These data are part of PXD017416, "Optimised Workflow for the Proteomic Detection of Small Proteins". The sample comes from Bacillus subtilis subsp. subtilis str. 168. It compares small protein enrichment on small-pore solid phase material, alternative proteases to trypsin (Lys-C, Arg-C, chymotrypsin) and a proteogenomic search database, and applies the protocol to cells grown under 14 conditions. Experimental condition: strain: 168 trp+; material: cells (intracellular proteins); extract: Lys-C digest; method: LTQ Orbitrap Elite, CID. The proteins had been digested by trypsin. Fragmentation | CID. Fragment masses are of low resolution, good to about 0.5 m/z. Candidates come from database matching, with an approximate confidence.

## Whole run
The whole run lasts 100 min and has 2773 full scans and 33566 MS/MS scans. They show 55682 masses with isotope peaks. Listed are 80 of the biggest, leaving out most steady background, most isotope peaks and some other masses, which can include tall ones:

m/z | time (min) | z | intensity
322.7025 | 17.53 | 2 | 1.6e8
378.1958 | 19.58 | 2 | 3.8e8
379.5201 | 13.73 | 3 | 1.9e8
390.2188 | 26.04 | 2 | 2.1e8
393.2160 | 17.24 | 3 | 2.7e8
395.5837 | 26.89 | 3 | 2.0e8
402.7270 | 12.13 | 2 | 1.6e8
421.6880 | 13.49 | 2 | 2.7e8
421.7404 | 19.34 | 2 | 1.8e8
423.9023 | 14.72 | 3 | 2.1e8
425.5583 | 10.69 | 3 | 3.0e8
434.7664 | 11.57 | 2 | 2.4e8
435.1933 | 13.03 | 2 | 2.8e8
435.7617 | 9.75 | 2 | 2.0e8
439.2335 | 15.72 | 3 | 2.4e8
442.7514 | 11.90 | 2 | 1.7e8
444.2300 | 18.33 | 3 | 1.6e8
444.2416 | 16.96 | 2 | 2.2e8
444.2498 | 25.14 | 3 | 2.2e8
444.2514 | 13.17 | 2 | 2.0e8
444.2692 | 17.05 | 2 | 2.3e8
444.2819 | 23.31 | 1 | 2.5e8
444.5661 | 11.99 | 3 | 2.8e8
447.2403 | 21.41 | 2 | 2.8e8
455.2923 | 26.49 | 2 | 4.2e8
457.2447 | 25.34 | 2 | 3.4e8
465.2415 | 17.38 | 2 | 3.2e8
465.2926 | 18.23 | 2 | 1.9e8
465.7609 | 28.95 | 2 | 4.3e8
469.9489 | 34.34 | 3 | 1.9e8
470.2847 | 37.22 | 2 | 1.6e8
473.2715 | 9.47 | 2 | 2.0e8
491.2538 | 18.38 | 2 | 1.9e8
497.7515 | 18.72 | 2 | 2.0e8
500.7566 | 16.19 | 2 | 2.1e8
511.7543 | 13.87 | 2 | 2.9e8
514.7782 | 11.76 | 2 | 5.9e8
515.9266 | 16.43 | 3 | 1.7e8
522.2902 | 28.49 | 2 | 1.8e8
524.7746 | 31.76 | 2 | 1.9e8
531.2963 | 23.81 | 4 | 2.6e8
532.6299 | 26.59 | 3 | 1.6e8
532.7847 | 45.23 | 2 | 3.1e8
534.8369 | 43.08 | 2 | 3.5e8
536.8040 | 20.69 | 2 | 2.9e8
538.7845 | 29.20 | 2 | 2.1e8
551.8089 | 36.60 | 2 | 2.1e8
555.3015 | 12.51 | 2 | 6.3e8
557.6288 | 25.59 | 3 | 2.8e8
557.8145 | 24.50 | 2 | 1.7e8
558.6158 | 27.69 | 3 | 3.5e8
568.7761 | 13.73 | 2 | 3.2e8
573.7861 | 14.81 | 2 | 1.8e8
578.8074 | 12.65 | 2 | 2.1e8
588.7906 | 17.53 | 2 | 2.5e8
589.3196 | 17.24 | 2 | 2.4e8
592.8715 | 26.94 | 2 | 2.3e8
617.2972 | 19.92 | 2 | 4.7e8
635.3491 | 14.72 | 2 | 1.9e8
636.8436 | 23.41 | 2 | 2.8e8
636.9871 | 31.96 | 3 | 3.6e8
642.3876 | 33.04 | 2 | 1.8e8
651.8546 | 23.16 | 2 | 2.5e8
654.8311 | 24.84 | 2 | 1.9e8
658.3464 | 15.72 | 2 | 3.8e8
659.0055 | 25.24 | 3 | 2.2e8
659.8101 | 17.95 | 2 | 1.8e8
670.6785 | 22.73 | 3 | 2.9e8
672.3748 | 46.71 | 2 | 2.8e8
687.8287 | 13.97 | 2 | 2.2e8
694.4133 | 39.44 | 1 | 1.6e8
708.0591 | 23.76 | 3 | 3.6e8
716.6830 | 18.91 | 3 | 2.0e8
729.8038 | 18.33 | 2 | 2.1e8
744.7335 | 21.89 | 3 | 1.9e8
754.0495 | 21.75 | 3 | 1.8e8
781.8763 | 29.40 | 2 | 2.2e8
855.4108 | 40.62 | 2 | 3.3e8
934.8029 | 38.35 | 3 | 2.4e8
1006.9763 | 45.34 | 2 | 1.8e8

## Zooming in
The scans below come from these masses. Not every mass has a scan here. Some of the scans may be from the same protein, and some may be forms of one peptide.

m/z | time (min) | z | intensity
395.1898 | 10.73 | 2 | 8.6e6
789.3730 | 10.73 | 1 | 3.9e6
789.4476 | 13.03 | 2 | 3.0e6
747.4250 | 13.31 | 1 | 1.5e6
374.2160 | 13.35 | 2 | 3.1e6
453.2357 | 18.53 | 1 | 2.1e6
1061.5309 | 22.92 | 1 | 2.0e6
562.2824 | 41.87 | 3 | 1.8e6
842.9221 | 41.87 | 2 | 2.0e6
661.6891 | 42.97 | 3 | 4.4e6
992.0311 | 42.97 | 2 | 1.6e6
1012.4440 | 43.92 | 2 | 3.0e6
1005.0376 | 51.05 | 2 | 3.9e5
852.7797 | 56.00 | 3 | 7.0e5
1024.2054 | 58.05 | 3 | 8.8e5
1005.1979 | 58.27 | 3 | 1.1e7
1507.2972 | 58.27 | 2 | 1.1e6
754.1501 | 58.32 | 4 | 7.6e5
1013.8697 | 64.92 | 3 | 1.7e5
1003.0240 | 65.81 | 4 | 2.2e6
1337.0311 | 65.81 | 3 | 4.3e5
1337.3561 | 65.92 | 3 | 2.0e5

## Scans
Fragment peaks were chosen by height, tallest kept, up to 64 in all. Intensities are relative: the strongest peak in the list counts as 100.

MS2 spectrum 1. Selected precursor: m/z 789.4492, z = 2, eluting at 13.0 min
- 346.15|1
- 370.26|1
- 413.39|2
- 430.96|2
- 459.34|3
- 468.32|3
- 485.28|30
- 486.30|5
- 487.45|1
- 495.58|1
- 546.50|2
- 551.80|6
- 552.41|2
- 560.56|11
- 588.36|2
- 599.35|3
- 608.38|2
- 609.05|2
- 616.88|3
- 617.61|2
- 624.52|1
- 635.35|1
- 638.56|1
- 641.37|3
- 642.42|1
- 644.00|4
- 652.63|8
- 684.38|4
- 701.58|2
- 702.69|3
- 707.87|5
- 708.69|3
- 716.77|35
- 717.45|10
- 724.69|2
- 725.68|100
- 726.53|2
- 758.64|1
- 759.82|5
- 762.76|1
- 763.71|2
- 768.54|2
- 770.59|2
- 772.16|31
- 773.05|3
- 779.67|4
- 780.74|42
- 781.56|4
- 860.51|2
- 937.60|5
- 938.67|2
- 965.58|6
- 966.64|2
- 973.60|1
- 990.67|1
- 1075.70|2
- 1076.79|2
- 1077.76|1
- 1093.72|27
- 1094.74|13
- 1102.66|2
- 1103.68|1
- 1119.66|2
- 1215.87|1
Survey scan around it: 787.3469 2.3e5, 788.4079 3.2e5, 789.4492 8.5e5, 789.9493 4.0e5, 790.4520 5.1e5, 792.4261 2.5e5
Peptide call: RVNDRHVIEIAQK
Match confidence: 99%
From: 1-(5-phosphoribosyl)-5-[(5-phosphoribosylamino)methylideneamino] imidazole-4-carboxamide isomerase (hisA, O35006)
Annotated peaks: 780.74 prec-H2O++ | 716.77 b12++ | 485.28 b4+ | 1093.72 y9+ | 1094.74 y9+ isotope | 560.56 b9++ | 937.60 y8+ | 486.30 b4+ isotope | 684.38 y6-NH3+ | 641.37 b5+ | 468.32 b4-NH3+ | 459.34 y4+ | 1102.66 b9-NH3+ | 1076.79 y9-NH3+ | 938.67 y8+ isotope | 1103.68 b9-NH3+ isotope | 1077.76 y9-NH3+ isotope | 642.42 b5+ isotope

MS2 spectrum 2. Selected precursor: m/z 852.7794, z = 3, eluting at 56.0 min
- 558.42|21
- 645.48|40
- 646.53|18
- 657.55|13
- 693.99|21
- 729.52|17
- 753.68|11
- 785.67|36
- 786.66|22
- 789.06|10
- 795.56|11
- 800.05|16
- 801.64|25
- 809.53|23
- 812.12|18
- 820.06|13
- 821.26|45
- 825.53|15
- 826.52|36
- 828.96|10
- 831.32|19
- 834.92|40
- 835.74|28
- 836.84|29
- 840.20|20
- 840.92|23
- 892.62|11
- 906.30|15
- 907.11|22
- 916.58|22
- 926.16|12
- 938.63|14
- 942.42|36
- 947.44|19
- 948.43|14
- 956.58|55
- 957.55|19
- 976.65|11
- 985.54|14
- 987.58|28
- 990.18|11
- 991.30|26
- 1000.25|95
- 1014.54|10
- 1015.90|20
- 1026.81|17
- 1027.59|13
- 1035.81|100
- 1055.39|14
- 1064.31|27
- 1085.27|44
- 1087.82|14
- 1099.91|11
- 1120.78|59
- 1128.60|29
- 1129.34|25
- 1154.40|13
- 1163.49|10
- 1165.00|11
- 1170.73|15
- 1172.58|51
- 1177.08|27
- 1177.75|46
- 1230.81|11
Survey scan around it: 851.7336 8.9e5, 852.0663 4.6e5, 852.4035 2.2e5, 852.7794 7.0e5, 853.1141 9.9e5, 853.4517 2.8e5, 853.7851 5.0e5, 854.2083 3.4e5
Peptide call: GGVSSVADLEALARNEADGVSGAIIGK
Match confidence: 99%
From: 1-(5-phosphoribosyl)-5-[(5-phosphoribosylamino)methylideneamino] imidazole-4-carboxamide isomerase (hisA, O35006)
Annotated peaks: 1035.81 y21++ | 1000.25 y20++ or b21++ | 1120.78 b24++ | 956.58 b20++ | 1172.58 y24++ | 821.26 b17++ | 1085.27 y22++ | 645.48 y7+ | 942.42 y19++ | 785.67 b16++ | 1128.60 y23++ | 987.58 y11+ | 1177.08 b25++ | 1064.31 b23++ | 801.64 y9+ | 907.11 b19++ | 916.58 y10+ | 558.42 y6+ or b7+ | 693.99 y14++ | 646.53 y7+ isotope | 729.52 y15++ | 1170.73 b13+ | 1230.81 y13+

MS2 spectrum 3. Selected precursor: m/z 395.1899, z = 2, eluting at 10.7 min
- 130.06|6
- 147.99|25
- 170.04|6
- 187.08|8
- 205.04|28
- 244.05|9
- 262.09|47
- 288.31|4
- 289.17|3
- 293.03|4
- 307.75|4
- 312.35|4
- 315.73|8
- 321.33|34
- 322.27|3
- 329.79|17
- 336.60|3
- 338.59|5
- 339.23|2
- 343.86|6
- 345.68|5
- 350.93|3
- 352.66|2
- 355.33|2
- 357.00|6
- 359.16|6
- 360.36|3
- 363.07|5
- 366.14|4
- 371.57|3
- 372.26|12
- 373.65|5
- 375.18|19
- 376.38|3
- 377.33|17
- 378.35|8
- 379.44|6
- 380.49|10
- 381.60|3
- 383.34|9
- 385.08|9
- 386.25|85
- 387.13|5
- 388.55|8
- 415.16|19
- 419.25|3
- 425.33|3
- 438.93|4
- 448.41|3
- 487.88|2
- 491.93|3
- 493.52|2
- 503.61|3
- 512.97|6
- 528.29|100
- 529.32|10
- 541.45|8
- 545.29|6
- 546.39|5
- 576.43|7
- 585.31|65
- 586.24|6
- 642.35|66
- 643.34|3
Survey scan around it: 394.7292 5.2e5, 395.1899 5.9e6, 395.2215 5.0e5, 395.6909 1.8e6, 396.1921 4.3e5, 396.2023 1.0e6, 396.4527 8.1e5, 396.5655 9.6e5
Peptide call: REEIGGE
Match confidence: 95%
From: Large ribosomal subunit protein uL16 (rplP, P14577)
Annotated peaks: 528.29 b4+ | 386.25 prec-H2O++ | 642.35 b6+ | 585.31 b5+ | 262.09 y3+ | 205.04 y2+ | 147.99 y1+ | 375.18 y4+ | 415.16 b3+ | 529.32 b4+ isotope | 244.05 y3-H2O+ | 187.08 y2-H2O+ | 586.24 b5+ isotope | 130.06 y1-H2O+ | 643.34 b6+ isotope | 376.38 y4+ isotope

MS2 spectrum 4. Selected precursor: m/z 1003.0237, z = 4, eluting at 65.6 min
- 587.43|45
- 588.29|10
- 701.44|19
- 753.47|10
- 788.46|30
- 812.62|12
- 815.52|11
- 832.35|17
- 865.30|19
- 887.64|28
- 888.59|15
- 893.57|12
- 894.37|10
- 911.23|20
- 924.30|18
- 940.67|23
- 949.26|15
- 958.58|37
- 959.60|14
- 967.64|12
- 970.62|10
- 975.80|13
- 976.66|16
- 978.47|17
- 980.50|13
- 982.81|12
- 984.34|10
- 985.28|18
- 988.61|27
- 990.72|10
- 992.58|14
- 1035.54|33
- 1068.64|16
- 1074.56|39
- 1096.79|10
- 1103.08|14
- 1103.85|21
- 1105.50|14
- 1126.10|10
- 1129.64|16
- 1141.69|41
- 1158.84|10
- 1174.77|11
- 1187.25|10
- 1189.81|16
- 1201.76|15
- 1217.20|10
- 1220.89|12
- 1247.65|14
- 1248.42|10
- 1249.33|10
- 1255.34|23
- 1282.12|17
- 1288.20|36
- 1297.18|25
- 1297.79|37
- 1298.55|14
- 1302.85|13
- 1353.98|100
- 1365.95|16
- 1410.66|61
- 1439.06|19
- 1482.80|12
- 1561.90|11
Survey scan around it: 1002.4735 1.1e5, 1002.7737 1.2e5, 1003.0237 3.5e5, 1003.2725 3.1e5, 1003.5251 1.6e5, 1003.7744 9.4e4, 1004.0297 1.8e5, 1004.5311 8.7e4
Peptide call: VEIGGGIRSEN[Deamidated]DVYEYLSAGVERVILGSSAVSNPPFVK
Match confidence: 40%
Lower-ranked matches: VEIGGGIRSENDVYEYLSAGVERVILGSSAVSNPPFVK isolated at M+1 (25%); VEIGGGIRSENDVYEYLSAGVER[Deamidated]VILGSSAVSNPPFVK (10%)
From: 1-(5-phosphoribosyl)-5-[(5-phosphoribosylamino)methylideneamino] imidazole-4-carboxamide isomerase (hisA, O35006), if the peptide is right
Annotated peaks (best match): 1353.98 b25++ | 1410.66 b26++ | 587.43 y5+ | 1141.69 b33+++ | 1074.56 b31+++ | 1297.79 b24++ | 958.58 y9+ | 788.46 y7+ | 887.64 y8+ | 701.44 y6+ | 1189.81 y12+ | 888.59 y8+ isotope | 959.60 y9+ isotope | 1302.85 y13+ | 1482.80 b28++ | 1561.90 b30++ or y29-H2O++ | 588.29 y5+ isotope

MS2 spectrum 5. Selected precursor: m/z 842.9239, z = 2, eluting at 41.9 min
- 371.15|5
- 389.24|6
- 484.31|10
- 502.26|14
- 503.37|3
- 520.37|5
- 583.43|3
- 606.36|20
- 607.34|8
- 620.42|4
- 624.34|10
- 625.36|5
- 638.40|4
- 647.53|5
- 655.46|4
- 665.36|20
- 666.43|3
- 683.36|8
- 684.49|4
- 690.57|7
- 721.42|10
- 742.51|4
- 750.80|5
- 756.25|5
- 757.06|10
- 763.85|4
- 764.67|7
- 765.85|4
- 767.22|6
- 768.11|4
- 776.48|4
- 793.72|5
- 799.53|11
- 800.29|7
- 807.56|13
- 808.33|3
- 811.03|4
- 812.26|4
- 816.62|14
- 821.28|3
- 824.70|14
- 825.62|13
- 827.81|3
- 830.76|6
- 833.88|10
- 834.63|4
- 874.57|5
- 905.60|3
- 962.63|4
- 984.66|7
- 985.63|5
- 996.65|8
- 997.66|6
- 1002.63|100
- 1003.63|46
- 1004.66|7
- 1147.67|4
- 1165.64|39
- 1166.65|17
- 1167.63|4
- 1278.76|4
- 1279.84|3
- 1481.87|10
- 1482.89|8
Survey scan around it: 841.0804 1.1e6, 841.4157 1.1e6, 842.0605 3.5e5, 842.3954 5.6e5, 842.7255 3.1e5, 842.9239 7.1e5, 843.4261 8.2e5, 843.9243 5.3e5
Peptide call: SAFTLYPAIDMRN[Deamidated]GK
Match confidence: 95%
From: 1-(5-phosphoribosyl)-5-[(5-phosphoribosylamino)methylideneamino] imidazole-4-carboxamide isomerase (hisA, O35006)
Annotated peaks: 1002.63 y9+ | 1003.63 y9+ isotope | 1165.64 y10+ | 606.36 y5+ | 665.36 b6-H2O+ | 1166.65 y10+ isotope | 502.26 b5-H2O+ | 799.53 y14++ | 721.42 y6+ | 1481.87 b13+ | 833.88 prec-H2O++ | 1482.89 b13+ isotope | 683.36 b6+ | 607.34 y5+ isotope | 690.57 y12++ | 984.66 y9-H2O+ | 389.24 b4-H2O+ | 520.37 b5+ | 1147.67 y10-H2O+ | 655.46 a6+ | 684.49 b6+ isotope | 1278.76 y11+ | 583.43 y10++ | 905.60 y8+ | 1279.84 y11+ isotope

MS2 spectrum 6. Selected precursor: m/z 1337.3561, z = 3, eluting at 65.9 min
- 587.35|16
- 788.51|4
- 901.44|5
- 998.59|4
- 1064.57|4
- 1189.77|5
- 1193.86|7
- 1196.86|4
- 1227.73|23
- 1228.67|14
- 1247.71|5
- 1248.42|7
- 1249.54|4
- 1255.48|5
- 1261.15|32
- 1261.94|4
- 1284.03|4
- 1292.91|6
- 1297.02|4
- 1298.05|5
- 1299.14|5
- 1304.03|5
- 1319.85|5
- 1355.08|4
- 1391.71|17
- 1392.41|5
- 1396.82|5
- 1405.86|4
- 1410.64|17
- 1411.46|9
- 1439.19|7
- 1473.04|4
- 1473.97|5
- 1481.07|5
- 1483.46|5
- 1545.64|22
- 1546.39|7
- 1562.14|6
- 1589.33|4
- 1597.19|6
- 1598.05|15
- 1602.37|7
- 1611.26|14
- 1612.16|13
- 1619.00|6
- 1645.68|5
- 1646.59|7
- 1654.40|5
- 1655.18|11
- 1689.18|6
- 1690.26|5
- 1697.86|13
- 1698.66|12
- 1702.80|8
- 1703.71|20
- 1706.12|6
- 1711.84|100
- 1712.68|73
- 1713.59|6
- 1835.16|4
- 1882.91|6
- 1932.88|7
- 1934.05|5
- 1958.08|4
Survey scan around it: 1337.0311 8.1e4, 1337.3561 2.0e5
Peptide call: VEIGGGIRSEN[Deamidated]DVYEYLSAGVERVILGSSAVSN[Deamidated]PPFVK
Match confidence: 20%
Lower-ranked matches: VEIGGGIRSEN[Deamidated]DVYEYLSAGVERVILGSSAVSNPPFVK isolated at M+1 (10%); VEIGGGIRSENDVYEYLSAGVERVILGSSAVSN[Deamidated]PPFVK isolated at M+1 (5%)
From: 1-(5-phosphoribosyl)-5-[(5-phosphoribosylamino)methylideneamino] imidazole-4-carboxamide isomerase (hisA, O35006), if the peptide is right
Annotated peaks (best match): 1261.15 y24++ | 1703.71 b33-H2O++ or b33-NH3++ | 1410.64 b26++ | 1391.71 y26++ | 587.35 y5+ | 1611.26 b31++ | 1655.18 b32++ | 1439.19 b27++ | 1835.16 y35++ | 998.59 b10+

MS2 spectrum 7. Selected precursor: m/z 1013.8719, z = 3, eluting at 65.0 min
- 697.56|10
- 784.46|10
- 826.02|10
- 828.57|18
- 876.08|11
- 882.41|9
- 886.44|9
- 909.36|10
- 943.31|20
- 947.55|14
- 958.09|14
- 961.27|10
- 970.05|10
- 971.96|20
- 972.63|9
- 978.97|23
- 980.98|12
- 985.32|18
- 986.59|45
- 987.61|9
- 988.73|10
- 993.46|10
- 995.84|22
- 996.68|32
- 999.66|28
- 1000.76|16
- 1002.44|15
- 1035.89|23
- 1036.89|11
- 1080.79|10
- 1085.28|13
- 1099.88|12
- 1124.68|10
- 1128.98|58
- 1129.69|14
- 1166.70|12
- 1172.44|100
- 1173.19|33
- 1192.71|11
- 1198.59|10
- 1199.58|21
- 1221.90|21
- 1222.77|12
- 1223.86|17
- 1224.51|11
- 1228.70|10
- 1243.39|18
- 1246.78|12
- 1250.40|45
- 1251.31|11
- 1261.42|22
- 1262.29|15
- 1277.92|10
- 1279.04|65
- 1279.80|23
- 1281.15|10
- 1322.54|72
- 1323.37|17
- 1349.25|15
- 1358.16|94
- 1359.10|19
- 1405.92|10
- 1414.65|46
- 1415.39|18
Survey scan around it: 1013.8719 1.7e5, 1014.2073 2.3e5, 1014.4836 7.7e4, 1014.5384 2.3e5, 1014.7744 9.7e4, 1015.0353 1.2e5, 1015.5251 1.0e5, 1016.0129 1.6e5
Peptide call: [Delta:H(2)C(2)]-SVIASGGVSSVADLEALARNEADGVSGAIIGK
Match confidence: 30%
From: 1-(5-phosphoribosyl)-5-[(5-phosphoribosylamino)methylideneamino] imidazole-4-carboxamide isomerase (hisA, O35006), if the peptide is right
Annotated peaks: 1172.44 y24++ | 1358.16 y29++ | 1322.54 y28++ | 1279.04 y27++ | 1128.98 y23++ | 1414.65 y30++ | 1250.40 y26++ | 1035.89 y21++ | 1221.90 y25++ | 1085.28 y22++ | 784.46 b9+

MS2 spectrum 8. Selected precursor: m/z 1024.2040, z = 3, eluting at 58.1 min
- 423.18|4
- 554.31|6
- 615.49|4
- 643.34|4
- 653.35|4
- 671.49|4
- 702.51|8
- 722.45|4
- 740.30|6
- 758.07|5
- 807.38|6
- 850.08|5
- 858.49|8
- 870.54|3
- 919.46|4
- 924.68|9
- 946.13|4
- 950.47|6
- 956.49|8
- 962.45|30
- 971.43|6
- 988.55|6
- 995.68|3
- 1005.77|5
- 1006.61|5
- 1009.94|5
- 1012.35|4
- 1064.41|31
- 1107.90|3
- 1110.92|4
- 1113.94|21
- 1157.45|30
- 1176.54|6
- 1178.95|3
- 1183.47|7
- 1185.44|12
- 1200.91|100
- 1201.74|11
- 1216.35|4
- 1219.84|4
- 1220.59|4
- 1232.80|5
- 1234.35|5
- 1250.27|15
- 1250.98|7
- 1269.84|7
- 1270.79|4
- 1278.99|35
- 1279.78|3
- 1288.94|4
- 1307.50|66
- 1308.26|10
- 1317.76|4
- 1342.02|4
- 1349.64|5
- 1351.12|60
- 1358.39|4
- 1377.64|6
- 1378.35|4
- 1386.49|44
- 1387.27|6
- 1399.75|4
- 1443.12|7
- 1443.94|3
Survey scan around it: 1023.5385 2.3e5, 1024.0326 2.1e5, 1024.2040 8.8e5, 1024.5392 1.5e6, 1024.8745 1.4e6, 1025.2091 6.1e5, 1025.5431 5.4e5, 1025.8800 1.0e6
Peptide call: unidentified

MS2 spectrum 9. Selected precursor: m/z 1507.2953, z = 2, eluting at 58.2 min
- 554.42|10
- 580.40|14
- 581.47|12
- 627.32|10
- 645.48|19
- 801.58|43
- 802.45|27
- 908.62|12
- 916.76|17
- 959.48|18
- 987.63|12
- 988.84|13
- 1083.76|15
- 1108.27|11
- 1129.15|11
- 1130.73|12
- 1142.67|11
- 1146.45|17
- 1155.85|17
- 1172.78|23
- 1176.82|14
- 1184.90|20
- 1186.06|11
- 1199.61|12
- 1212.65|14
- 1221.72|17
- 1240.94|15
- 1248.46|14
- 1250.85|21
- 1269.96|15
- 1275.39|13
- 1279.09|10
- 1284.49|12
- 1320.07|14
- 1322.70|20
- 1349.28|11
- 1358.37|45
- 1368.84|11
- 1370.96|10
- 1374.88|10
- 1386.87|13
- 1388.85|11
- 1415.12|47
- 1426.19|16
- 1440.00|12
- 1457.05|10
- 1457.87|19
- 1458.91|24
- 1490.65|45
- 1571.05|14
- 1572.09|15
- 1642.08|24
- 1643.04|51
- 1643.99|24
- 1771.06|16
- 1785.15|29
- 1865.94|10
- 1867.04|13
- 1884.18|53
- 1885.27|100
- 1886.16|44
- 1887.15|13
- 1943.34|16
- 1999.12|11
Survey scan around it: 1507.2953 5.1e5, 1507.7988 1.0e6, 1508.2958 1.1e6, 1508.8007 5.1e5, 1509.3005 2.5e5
Against scan 2, this peptide measures about 457.26 Da heavier. The peaks in common include scan 2's y7+, y9+ and y11+.
Peptide call: SVIASGGVSSVADLEALARNEADGVSGAIIGK
Match confidence: 90%
From: 1-(5-phosphoribosyl)-5-[(5-phosphoribosylamino)methylideneamino] imidazole-4-carboxamide isomerase (hisA, O35006)
Annotated peaks: 1884.18 y19+ | 801.58 y9+ | 802.45 y9+ isotope | 1642.08 y17+ | 645.48 y7+ | 1457.87 y15+ | 1221.72 y25++ | 916.76 y10+ or a11+ | 1771.06 y18+ | 1572.09 y16+ isotope | 1269.96 y27-H2O++ | 1571.05 y16+ | 1386.87 y14+ | 987.63 y11+ | 1130.73 b13+ | 1368.84 y14-H2O+ | 1999.12 y20+ | 554.42 b7-H2O+

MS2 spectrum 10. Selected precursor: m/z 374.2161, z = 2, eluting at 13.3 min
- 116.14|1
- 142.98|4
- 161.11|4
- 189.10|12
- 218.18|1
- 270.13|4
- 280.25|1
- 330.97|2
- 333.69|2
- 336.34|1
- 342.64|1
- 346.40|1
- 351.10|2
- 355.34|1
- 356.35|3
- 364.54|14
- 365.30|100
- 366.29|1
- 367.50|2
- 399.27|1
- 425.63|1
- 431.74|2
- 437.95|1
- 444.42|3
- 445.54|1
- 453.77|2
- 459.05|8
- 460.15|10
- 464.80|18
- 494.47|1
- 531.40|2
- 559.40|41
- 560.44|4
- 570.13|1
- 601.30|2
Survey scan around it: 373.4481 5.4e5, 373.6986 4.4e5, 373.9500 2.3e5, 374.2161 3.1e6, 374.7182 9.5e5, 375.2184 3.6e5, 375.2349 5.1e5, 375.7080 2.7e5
Peptide call: STVELAK
Match confidence: 85%
From: 1-(5-phosphoribosyl)-5-[(5-phosphoribosylamino)methylideneamino] imidazole-4-carboxamide isomerase (hisA, O35006)
Annotated peaks: 365.30 prec-H2O++ | 559.40 y5+ | 189.10 b2+ | 460.15 y4+ | 161.11 a2+ | 560.44 y5+ isotope | 270.13 b3-H2O+

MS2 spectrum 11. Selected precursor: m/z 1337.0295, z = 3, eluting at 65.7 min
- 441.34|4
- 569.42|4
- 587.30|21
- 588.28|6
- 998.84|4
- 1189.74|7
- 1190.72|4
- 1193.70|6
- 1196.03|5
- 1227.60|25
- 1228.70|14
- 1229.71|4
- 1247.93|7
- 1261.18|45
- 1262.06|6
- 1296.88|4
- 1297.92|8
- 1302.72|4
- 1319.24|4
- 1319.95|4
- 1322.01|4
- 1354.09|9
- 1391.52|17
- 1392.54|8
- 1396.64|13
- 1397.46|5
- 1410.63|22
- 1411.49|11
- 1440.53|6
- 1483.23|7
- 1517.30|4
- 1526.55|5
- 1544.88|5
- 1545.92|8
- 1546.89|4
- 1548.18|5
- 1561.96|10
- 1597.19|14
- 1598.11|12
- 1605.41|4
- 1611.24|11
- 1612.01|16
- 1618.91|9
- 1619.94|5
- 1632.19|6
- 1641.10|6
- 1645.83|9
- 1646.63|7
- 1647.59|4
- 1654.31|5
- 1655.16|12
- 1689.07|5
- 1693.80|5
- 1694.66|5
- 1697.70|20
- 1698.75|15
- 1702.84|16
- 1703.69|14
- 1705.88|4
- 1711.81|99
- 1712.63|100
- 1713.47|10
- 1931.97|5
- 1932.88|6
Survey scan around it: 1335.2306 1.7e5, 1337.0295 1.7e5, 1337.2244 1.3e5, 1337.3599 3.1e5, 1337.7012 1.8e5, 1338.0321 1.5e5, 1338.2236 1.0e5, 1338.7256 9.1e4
Peptide call: not identified

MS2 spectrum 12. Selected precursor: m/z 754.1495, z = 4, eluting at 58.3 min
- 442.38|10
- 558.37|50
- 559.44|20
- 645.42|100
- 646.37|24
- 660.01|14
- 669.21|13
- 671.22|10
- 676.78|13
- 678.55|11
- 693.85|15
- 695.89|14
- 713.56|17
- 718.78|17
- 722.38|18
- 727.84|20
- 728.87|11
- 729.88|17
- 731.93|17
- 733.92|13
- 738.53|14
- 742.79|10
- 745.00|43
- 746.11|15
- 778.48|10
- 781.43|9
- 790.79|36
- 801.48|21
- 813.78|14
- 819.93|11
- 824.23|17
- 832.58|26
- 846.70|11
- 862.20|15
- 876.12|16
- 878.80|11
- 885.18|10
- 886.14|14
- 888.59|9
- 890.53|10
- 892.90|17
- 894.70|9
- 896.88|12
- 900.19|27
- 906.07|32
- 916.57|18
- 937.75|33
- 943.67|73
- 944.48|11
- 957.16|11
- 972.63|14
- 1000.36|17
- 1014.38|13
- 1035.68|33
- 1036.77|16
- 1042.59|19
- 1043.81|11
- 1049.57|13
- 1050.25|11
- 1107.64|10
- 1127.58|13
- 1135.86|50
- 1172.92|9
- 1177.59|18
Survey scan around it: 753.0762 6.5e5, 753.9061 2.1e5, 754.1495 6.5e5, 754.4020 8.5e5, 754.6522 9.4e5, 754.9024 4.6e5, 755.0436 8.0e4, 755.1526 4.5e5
Relative to scan 2, the neutral mass is about 457.25 Da heavier. Shared peaks include that scan's y7+, y9+, y10+ and y21++. Moved by the same mass, divided by the ion's charge: scan 2's b16++ to 1014.38 (b21++ here), b17++ to 1049.57 (b22++ here), b19++ to 1135.86 (b24++ here).
Peptide call: SVIASGGVSSVADLEALARNEADGVSGAIIGK
Match confidence: 90%
From: 1-(5-phosphoribosyl)-5-[(5-phosphoribosylamino)methylideneamino] imidazole-4-carboxamide isomerase (hisA, O35006)
Annotated peaks: 645.42 y7+ | 558.37 y6+ | 1135.86 b24++ | 1035.68 y21++ | 646.37 y7+ isotope | 801.48 y9+ | 559.44 y6+ isotope | 722.38 b16++ | 916.57 y10+ | 1000.36 y20++ | 886.14 y18++ | 1049.57 b22++ | 1014.38 b21++

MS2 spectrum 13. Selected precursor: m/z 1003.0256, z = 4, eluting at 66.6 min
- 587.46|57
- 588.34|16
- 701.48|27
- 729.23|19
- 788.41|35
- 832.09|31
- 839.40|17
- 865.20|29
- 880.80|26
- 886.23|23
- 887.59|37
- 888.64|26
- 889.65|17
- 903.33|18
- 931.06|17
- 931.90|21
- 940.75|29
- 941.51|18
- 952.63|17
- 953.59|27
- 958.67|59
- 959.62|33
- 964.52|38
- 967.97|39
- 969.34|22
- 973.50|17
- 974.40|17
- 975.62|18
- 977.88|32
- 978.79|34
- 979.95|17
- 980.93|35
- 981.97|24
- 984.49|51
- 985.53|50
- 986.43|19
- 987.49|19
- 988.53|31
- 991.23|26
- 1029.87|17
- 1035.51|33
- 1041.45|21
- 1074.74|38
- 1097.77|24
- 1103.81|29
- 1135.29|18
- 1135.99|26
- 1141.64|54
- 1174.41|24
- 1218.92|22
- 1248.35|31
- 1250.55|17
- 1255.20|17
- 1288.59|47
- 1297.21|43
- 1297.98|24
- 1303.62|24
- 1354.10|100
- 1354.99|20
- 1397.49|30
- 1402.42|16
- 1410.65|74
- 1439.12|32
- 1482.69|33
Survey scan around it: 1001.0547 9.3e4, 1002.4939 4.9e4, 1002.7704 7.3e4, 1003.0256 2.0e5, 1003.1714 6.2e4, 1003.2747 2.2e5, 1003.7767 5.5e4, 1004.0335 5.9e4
Peptide call: VEIGGGIRSENDVYEYLSAGVERVILGSSAVSNPPFVK isolated at M+1
Match confidence: 80%
Lower-ranked matches: VEIGGGIRSEN[Deamidated]DVYEYLSAGVERVILGSSAVSNPPFVK (10%)
From: 1-(5-phosphoribosyl)-5-[(5-phosphoribosylamino)methylideneamino] imidazole-4-carboxamide isomerase (hisA, O35006)
Annotated peaks (best match): 1354.10 b25++ | 1410.65 b26++ | 958.67 y9+ | 587.46 y5+ | 1141.64 b33+++ | 1297.21 b24++ | 887.59 y8+ | 788.41 y7+ | 978.79 y19++ | 1482.69 b28++ | 959.62 y9+ isotope | 1439.12 b27++ | 940.75 b26+++ or y9-H2O+ | 701.48 y6+ | 888.64 y8+ isotope | 1041.45 b30+++ or y29-H2O+++ | 588.34 y5+ isotope

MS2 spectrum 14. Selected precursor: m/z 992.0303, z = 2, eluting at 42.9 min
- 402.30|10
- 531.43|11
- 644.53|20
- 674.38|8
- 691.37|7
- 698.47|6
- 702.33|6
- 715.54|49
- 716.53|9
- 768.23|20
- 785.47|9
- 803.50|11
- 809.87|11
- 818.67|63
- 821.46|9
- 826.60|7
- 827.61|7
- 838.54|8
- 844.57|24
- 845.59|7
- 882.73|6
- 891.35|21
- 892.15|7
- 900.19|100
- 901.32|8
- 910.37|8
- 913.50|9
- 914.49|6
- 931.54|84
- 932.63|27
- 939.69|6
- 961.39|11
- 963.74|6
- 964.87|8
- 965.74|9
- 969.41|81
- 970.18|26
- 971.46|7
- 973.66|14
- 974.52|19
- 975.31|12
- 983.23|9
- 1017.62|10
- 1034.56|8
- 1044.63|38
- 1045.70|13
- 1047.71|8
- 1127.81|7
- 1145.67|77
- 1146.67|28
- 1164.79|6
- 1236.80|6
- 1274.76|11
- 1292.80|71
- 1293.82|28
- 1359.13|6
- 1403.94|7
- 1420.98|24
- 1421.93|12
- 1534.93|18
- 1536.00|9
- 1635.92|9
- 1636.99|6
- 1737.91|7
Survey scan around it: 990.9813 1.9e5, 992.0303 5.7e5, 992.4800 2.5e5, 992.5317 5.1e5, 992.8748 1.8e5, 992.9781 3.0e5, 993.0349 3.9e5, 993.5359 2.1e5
Peptide call: ALYTNQFTLSEALERVK
Match confidence: 99%
From: 1-(5-phosphoribosyl)-5-[(5-phosphoribosylamino)methylideneamino] imidazole-4-carboxamide isomerase (hisA, O35006)
Annotated peaks: 900.19 y15++ | 931.54 y8+ | 1145.67 y10+ | 1292.80 y11+ | 818.67 y14++ | 715.54 y6+ | 1044.63 y9+ | 1293.82 y11+ isotope | 1146.67 y10+ isotope | 932.63 y8+ isotope | 1420.98 y12+ | 844.57 y7+ | 644.53 y5+ | 768.23 y13++ | 1534.93 y13+ | 1045.70 y9+ isotope | 1421.93 y12+ isotope | 1274.76 y11-H2O+ | 531.43 y4+ | 402.30 y3+ | 821.46 b7-NH3+ | 913.50 y8-H2O+ | 716.53 y6+ isotope | 983.23 prec-H2O++ | 1635.92 y14+ | 1536.00 y13+ isotope | 1034.56 b9-H2O+ | 674.38 b6-NH3+ | 838.54 b7+ | 1403.94 y12-NH3+ | 1127.81 y10-H2O+ | 691.37 b6+ | 826.60 y7-H2O+ | 1737.91 b15+ | 845.59 y7+ isotope | 698.47 y6-NH3+ | 1636.99 y14+ isotope | 939.69 b8+

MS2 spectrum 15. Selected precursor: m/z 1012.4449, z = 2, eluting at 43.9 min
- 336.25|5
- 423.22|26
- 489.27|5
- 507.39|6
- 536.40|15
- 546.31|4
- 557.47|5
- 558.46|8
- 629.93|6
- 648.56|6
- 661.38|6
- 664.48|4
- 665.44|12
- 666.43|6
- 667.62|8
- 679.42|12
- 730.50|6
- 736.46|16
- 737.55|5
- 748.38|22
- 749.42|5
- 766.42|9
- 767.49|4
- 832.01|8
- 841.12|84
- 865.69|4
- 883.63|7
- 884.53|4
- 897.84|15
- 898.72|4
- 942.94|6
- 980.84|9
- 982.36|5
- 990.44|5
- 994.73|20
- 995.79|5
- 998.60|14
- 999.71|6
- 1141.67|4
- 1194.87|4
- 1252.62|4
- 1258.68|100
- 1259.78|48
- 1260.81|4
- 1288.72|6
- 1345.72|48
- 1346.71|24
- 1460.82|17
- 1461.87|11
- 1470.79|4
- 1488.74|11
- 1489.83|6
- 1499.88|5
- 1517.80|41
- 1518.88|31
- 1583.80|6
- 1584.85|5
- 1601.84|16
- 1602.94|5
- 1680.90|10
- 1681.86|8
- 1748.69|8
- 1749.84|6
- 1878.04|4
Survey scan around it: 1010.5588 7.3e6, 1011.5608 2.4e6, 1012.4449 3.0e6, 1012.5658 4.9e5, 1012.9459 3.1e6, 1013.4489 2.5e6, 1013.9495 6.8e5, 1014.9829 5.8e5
Peptide call: ETIYGDSPYDM[Oxidation]AELFEK
Match confidence: 99%
From: 1-(5-phosphoribosyl)-5-[(5-phosphoribosylamino)methylideneamino] imidazole-4-carboxamide isomerase (hisA, O35006)
Annotated peaks: 1258.68 y10+ | 841.12 y14++ | 1259.78 y10+ isotope | 1345.72 y11+ | 1517.80 y13+ | 1518.88 y13+ isotope | 423.22 y3+ | 1346.71 y11+ isotope | 748.38 b7-H2O+ | 1460.82 y12+ | 1601.84 b14+ | 736.46 y6+ | 897.84 y15++ | 536.40 y4+ | 998.60 y8+ | 679.42 b6+ | 665.44 y5+ | 1461.87 y12+ isotope | 1488.74 b13+ | 1680.90 y14+ | 766.42 b7+ | 1681.86 y14+ isotope | 1748.69 b15+ | 832.01 y14-H2O++ | 883.63 y7+ | 1749.84 b15+ isotope | 1583.80 b14-H2O+ | 648.56 y5-NH3+ | 629.93 y10++ | 1489.83 b13+ isotope | 999.71 y8+ isotope | 1288.72 b11+ | 661.38 b6-H2O+ | 666.43 y5+ isotope | 507.39 b4+ | 489.27 b4-H2O+ | 1499.88 y13-H2O+ | 1602.94 b14+ isotope | 737.55 y6+ isotope | 1584.85 b14-H2O+ isotope | 1470.79 b13-H2O+ | 767.49 b7+ isotope | 1141.67 b10+ | 664.48 y11-H2O++ | 546.31 b5-H2O+ | 884.53 y7+ isotope

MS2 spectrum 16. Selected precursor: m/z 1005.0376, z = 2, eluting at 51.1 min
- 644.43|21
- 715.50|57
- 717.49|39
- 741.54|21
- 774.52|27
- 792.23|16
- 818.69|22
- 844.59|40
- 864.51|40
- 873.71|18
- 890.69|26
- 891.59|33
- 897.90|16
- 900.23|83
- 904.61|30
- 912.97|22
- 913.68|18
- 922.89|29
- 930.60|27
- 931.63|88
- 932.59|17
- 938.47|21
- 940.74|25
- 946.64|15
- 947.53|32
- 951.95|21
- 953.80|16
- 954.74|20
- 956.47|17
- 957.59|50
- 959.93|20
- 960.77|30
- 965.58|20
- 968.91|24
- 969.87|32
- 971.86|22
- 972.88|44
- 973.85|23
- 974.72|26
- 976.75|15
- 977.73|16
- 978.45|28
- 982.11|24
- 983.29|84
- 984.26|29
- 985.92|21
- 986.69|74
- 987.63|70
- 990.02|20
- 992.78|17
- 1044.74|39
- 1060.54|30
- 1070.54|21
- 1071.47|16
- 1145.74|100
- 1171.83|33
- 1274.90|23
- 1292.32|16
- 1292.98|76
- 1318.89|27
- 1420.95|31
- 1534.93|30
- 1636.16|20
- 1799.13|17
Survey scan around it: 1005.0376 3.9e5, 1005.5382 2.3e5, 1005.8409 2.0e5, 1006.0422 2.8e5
Relative to scan 14, the neutral mass is about 26.01 Da heavier. The peaks in common include that scan's y8+, y9+, y10+, y11+, y12+, y13+, y14++ and y15++. Moved by the same mass: that scan's b6+ to 717.49, b7+ to 864.51, b8+ to 965.58.
Peptide call: [Delta:H(2)C(2)]-ALYTNQFTLSEALERVK
Match confidence: 85%
From: 1-(5-phosphoribosyl)-5-[(5-phosphoribosylamino)methylideneamino] imidazole-4-carboxamide isomerase (hisA, O35006)
Annotated peaks: 1145.74 y10+ | 931.63 y8+ | 900.23 y15++ | 1292.98 y11+ | 715.50 y6+ | 844.59 y7+ | 864.51 b7+ | 1044.74 y9+ | 717.49 b6+ | 947.53 b8-H2O+ | 1420.95 y12+ | 1534.93 y13+ | 818.69 y14++ | 644.43 y5+ | 965.58 b8+ | 1799.13 y15+ | 932.59 y8+ isotope

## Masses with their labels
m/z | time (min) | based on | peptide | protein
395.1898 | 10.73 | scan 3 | REEIGGE | rplP
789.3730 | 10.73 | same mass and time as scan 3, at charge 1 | REEIGGE | rplP
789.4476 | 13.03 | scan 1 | RVNDRHVIEIAQK | hisA
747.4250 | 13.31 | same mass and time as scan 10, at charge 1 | STVELAK | hisA
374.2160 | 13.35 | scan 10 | STVELAK | hisA
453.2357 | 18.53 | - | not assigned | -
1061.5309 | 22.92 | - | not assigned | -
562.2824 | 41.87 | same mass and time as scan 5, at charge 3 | SAFTLYPAIDMRN[Deamidated]GK | hisA
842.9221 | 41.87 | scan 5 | SAFTLYPAIDMRN[Deamidated]GK | hisA
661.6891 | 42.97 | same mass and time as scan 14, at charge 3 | ALYTNQFTLSEALERVK | hisA
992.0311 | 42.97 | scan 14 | ALYTNQFTLSEALERVK | hisA
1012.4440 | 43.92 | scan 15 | ETIYGDSPYDM[Oxidation]AELFEK | hisA
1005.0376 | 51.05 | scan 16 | [Delta:H(2)C(2)]-ALYTNQFTLSEALERVK | hisA
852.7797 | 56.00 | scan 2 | GGVSSVADLEALARNEADGVSGAIIGK | hisA
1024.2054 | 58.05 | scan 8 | not assigned | -
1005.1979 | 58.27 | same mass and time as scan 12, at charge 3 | SVIASGGVSSVADLEALARNEADGVSGAIIGK | hisA
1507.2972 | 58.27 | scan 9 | SVIASGGVSSVADLEALARNEADGVSGAIIGK | hisA
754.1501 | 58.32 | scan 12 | SVIASGGVSSVADLEALARNEADGVSGAIIGK | hisA
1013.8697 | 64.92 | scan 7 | [Delta:H(2)C(2)]-SVIASGGVSSVADLEALARNEADGVSGAIIGK (only a guess) | hisA, if the peptide is right
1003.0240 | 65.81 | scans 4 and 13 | VEIGGGIRSENDVYEYLSAGVERVILGSSAVSNPPFVK isolated at M+1 (uncertain) | hisA
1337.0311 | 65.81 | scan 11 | not assigned | -
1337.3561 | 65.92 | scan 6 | VEIGGGIRSEN[Deamidated]DVYEYLSAGVERVILGSSAVSN[Deamidated]PPFVK (only a guess) | hisA, if the peptide is right

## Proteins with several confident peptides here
- Scans 1, 2, 5, 9, 10, 12, 13, 14, 15 and 16: 8 peptides of 1-(5-phosphoribosyl)-5-[(5-phosphoribosylamino)methylideneamino] imidazole-4-carboxamide isomerase (hisA, O35006). These scans cover residues 2-16, 28-44, 63-75, 80-117, 184-190 and 195-243 of its 245 residues. Scans 4, 6 and 7 may belong here too.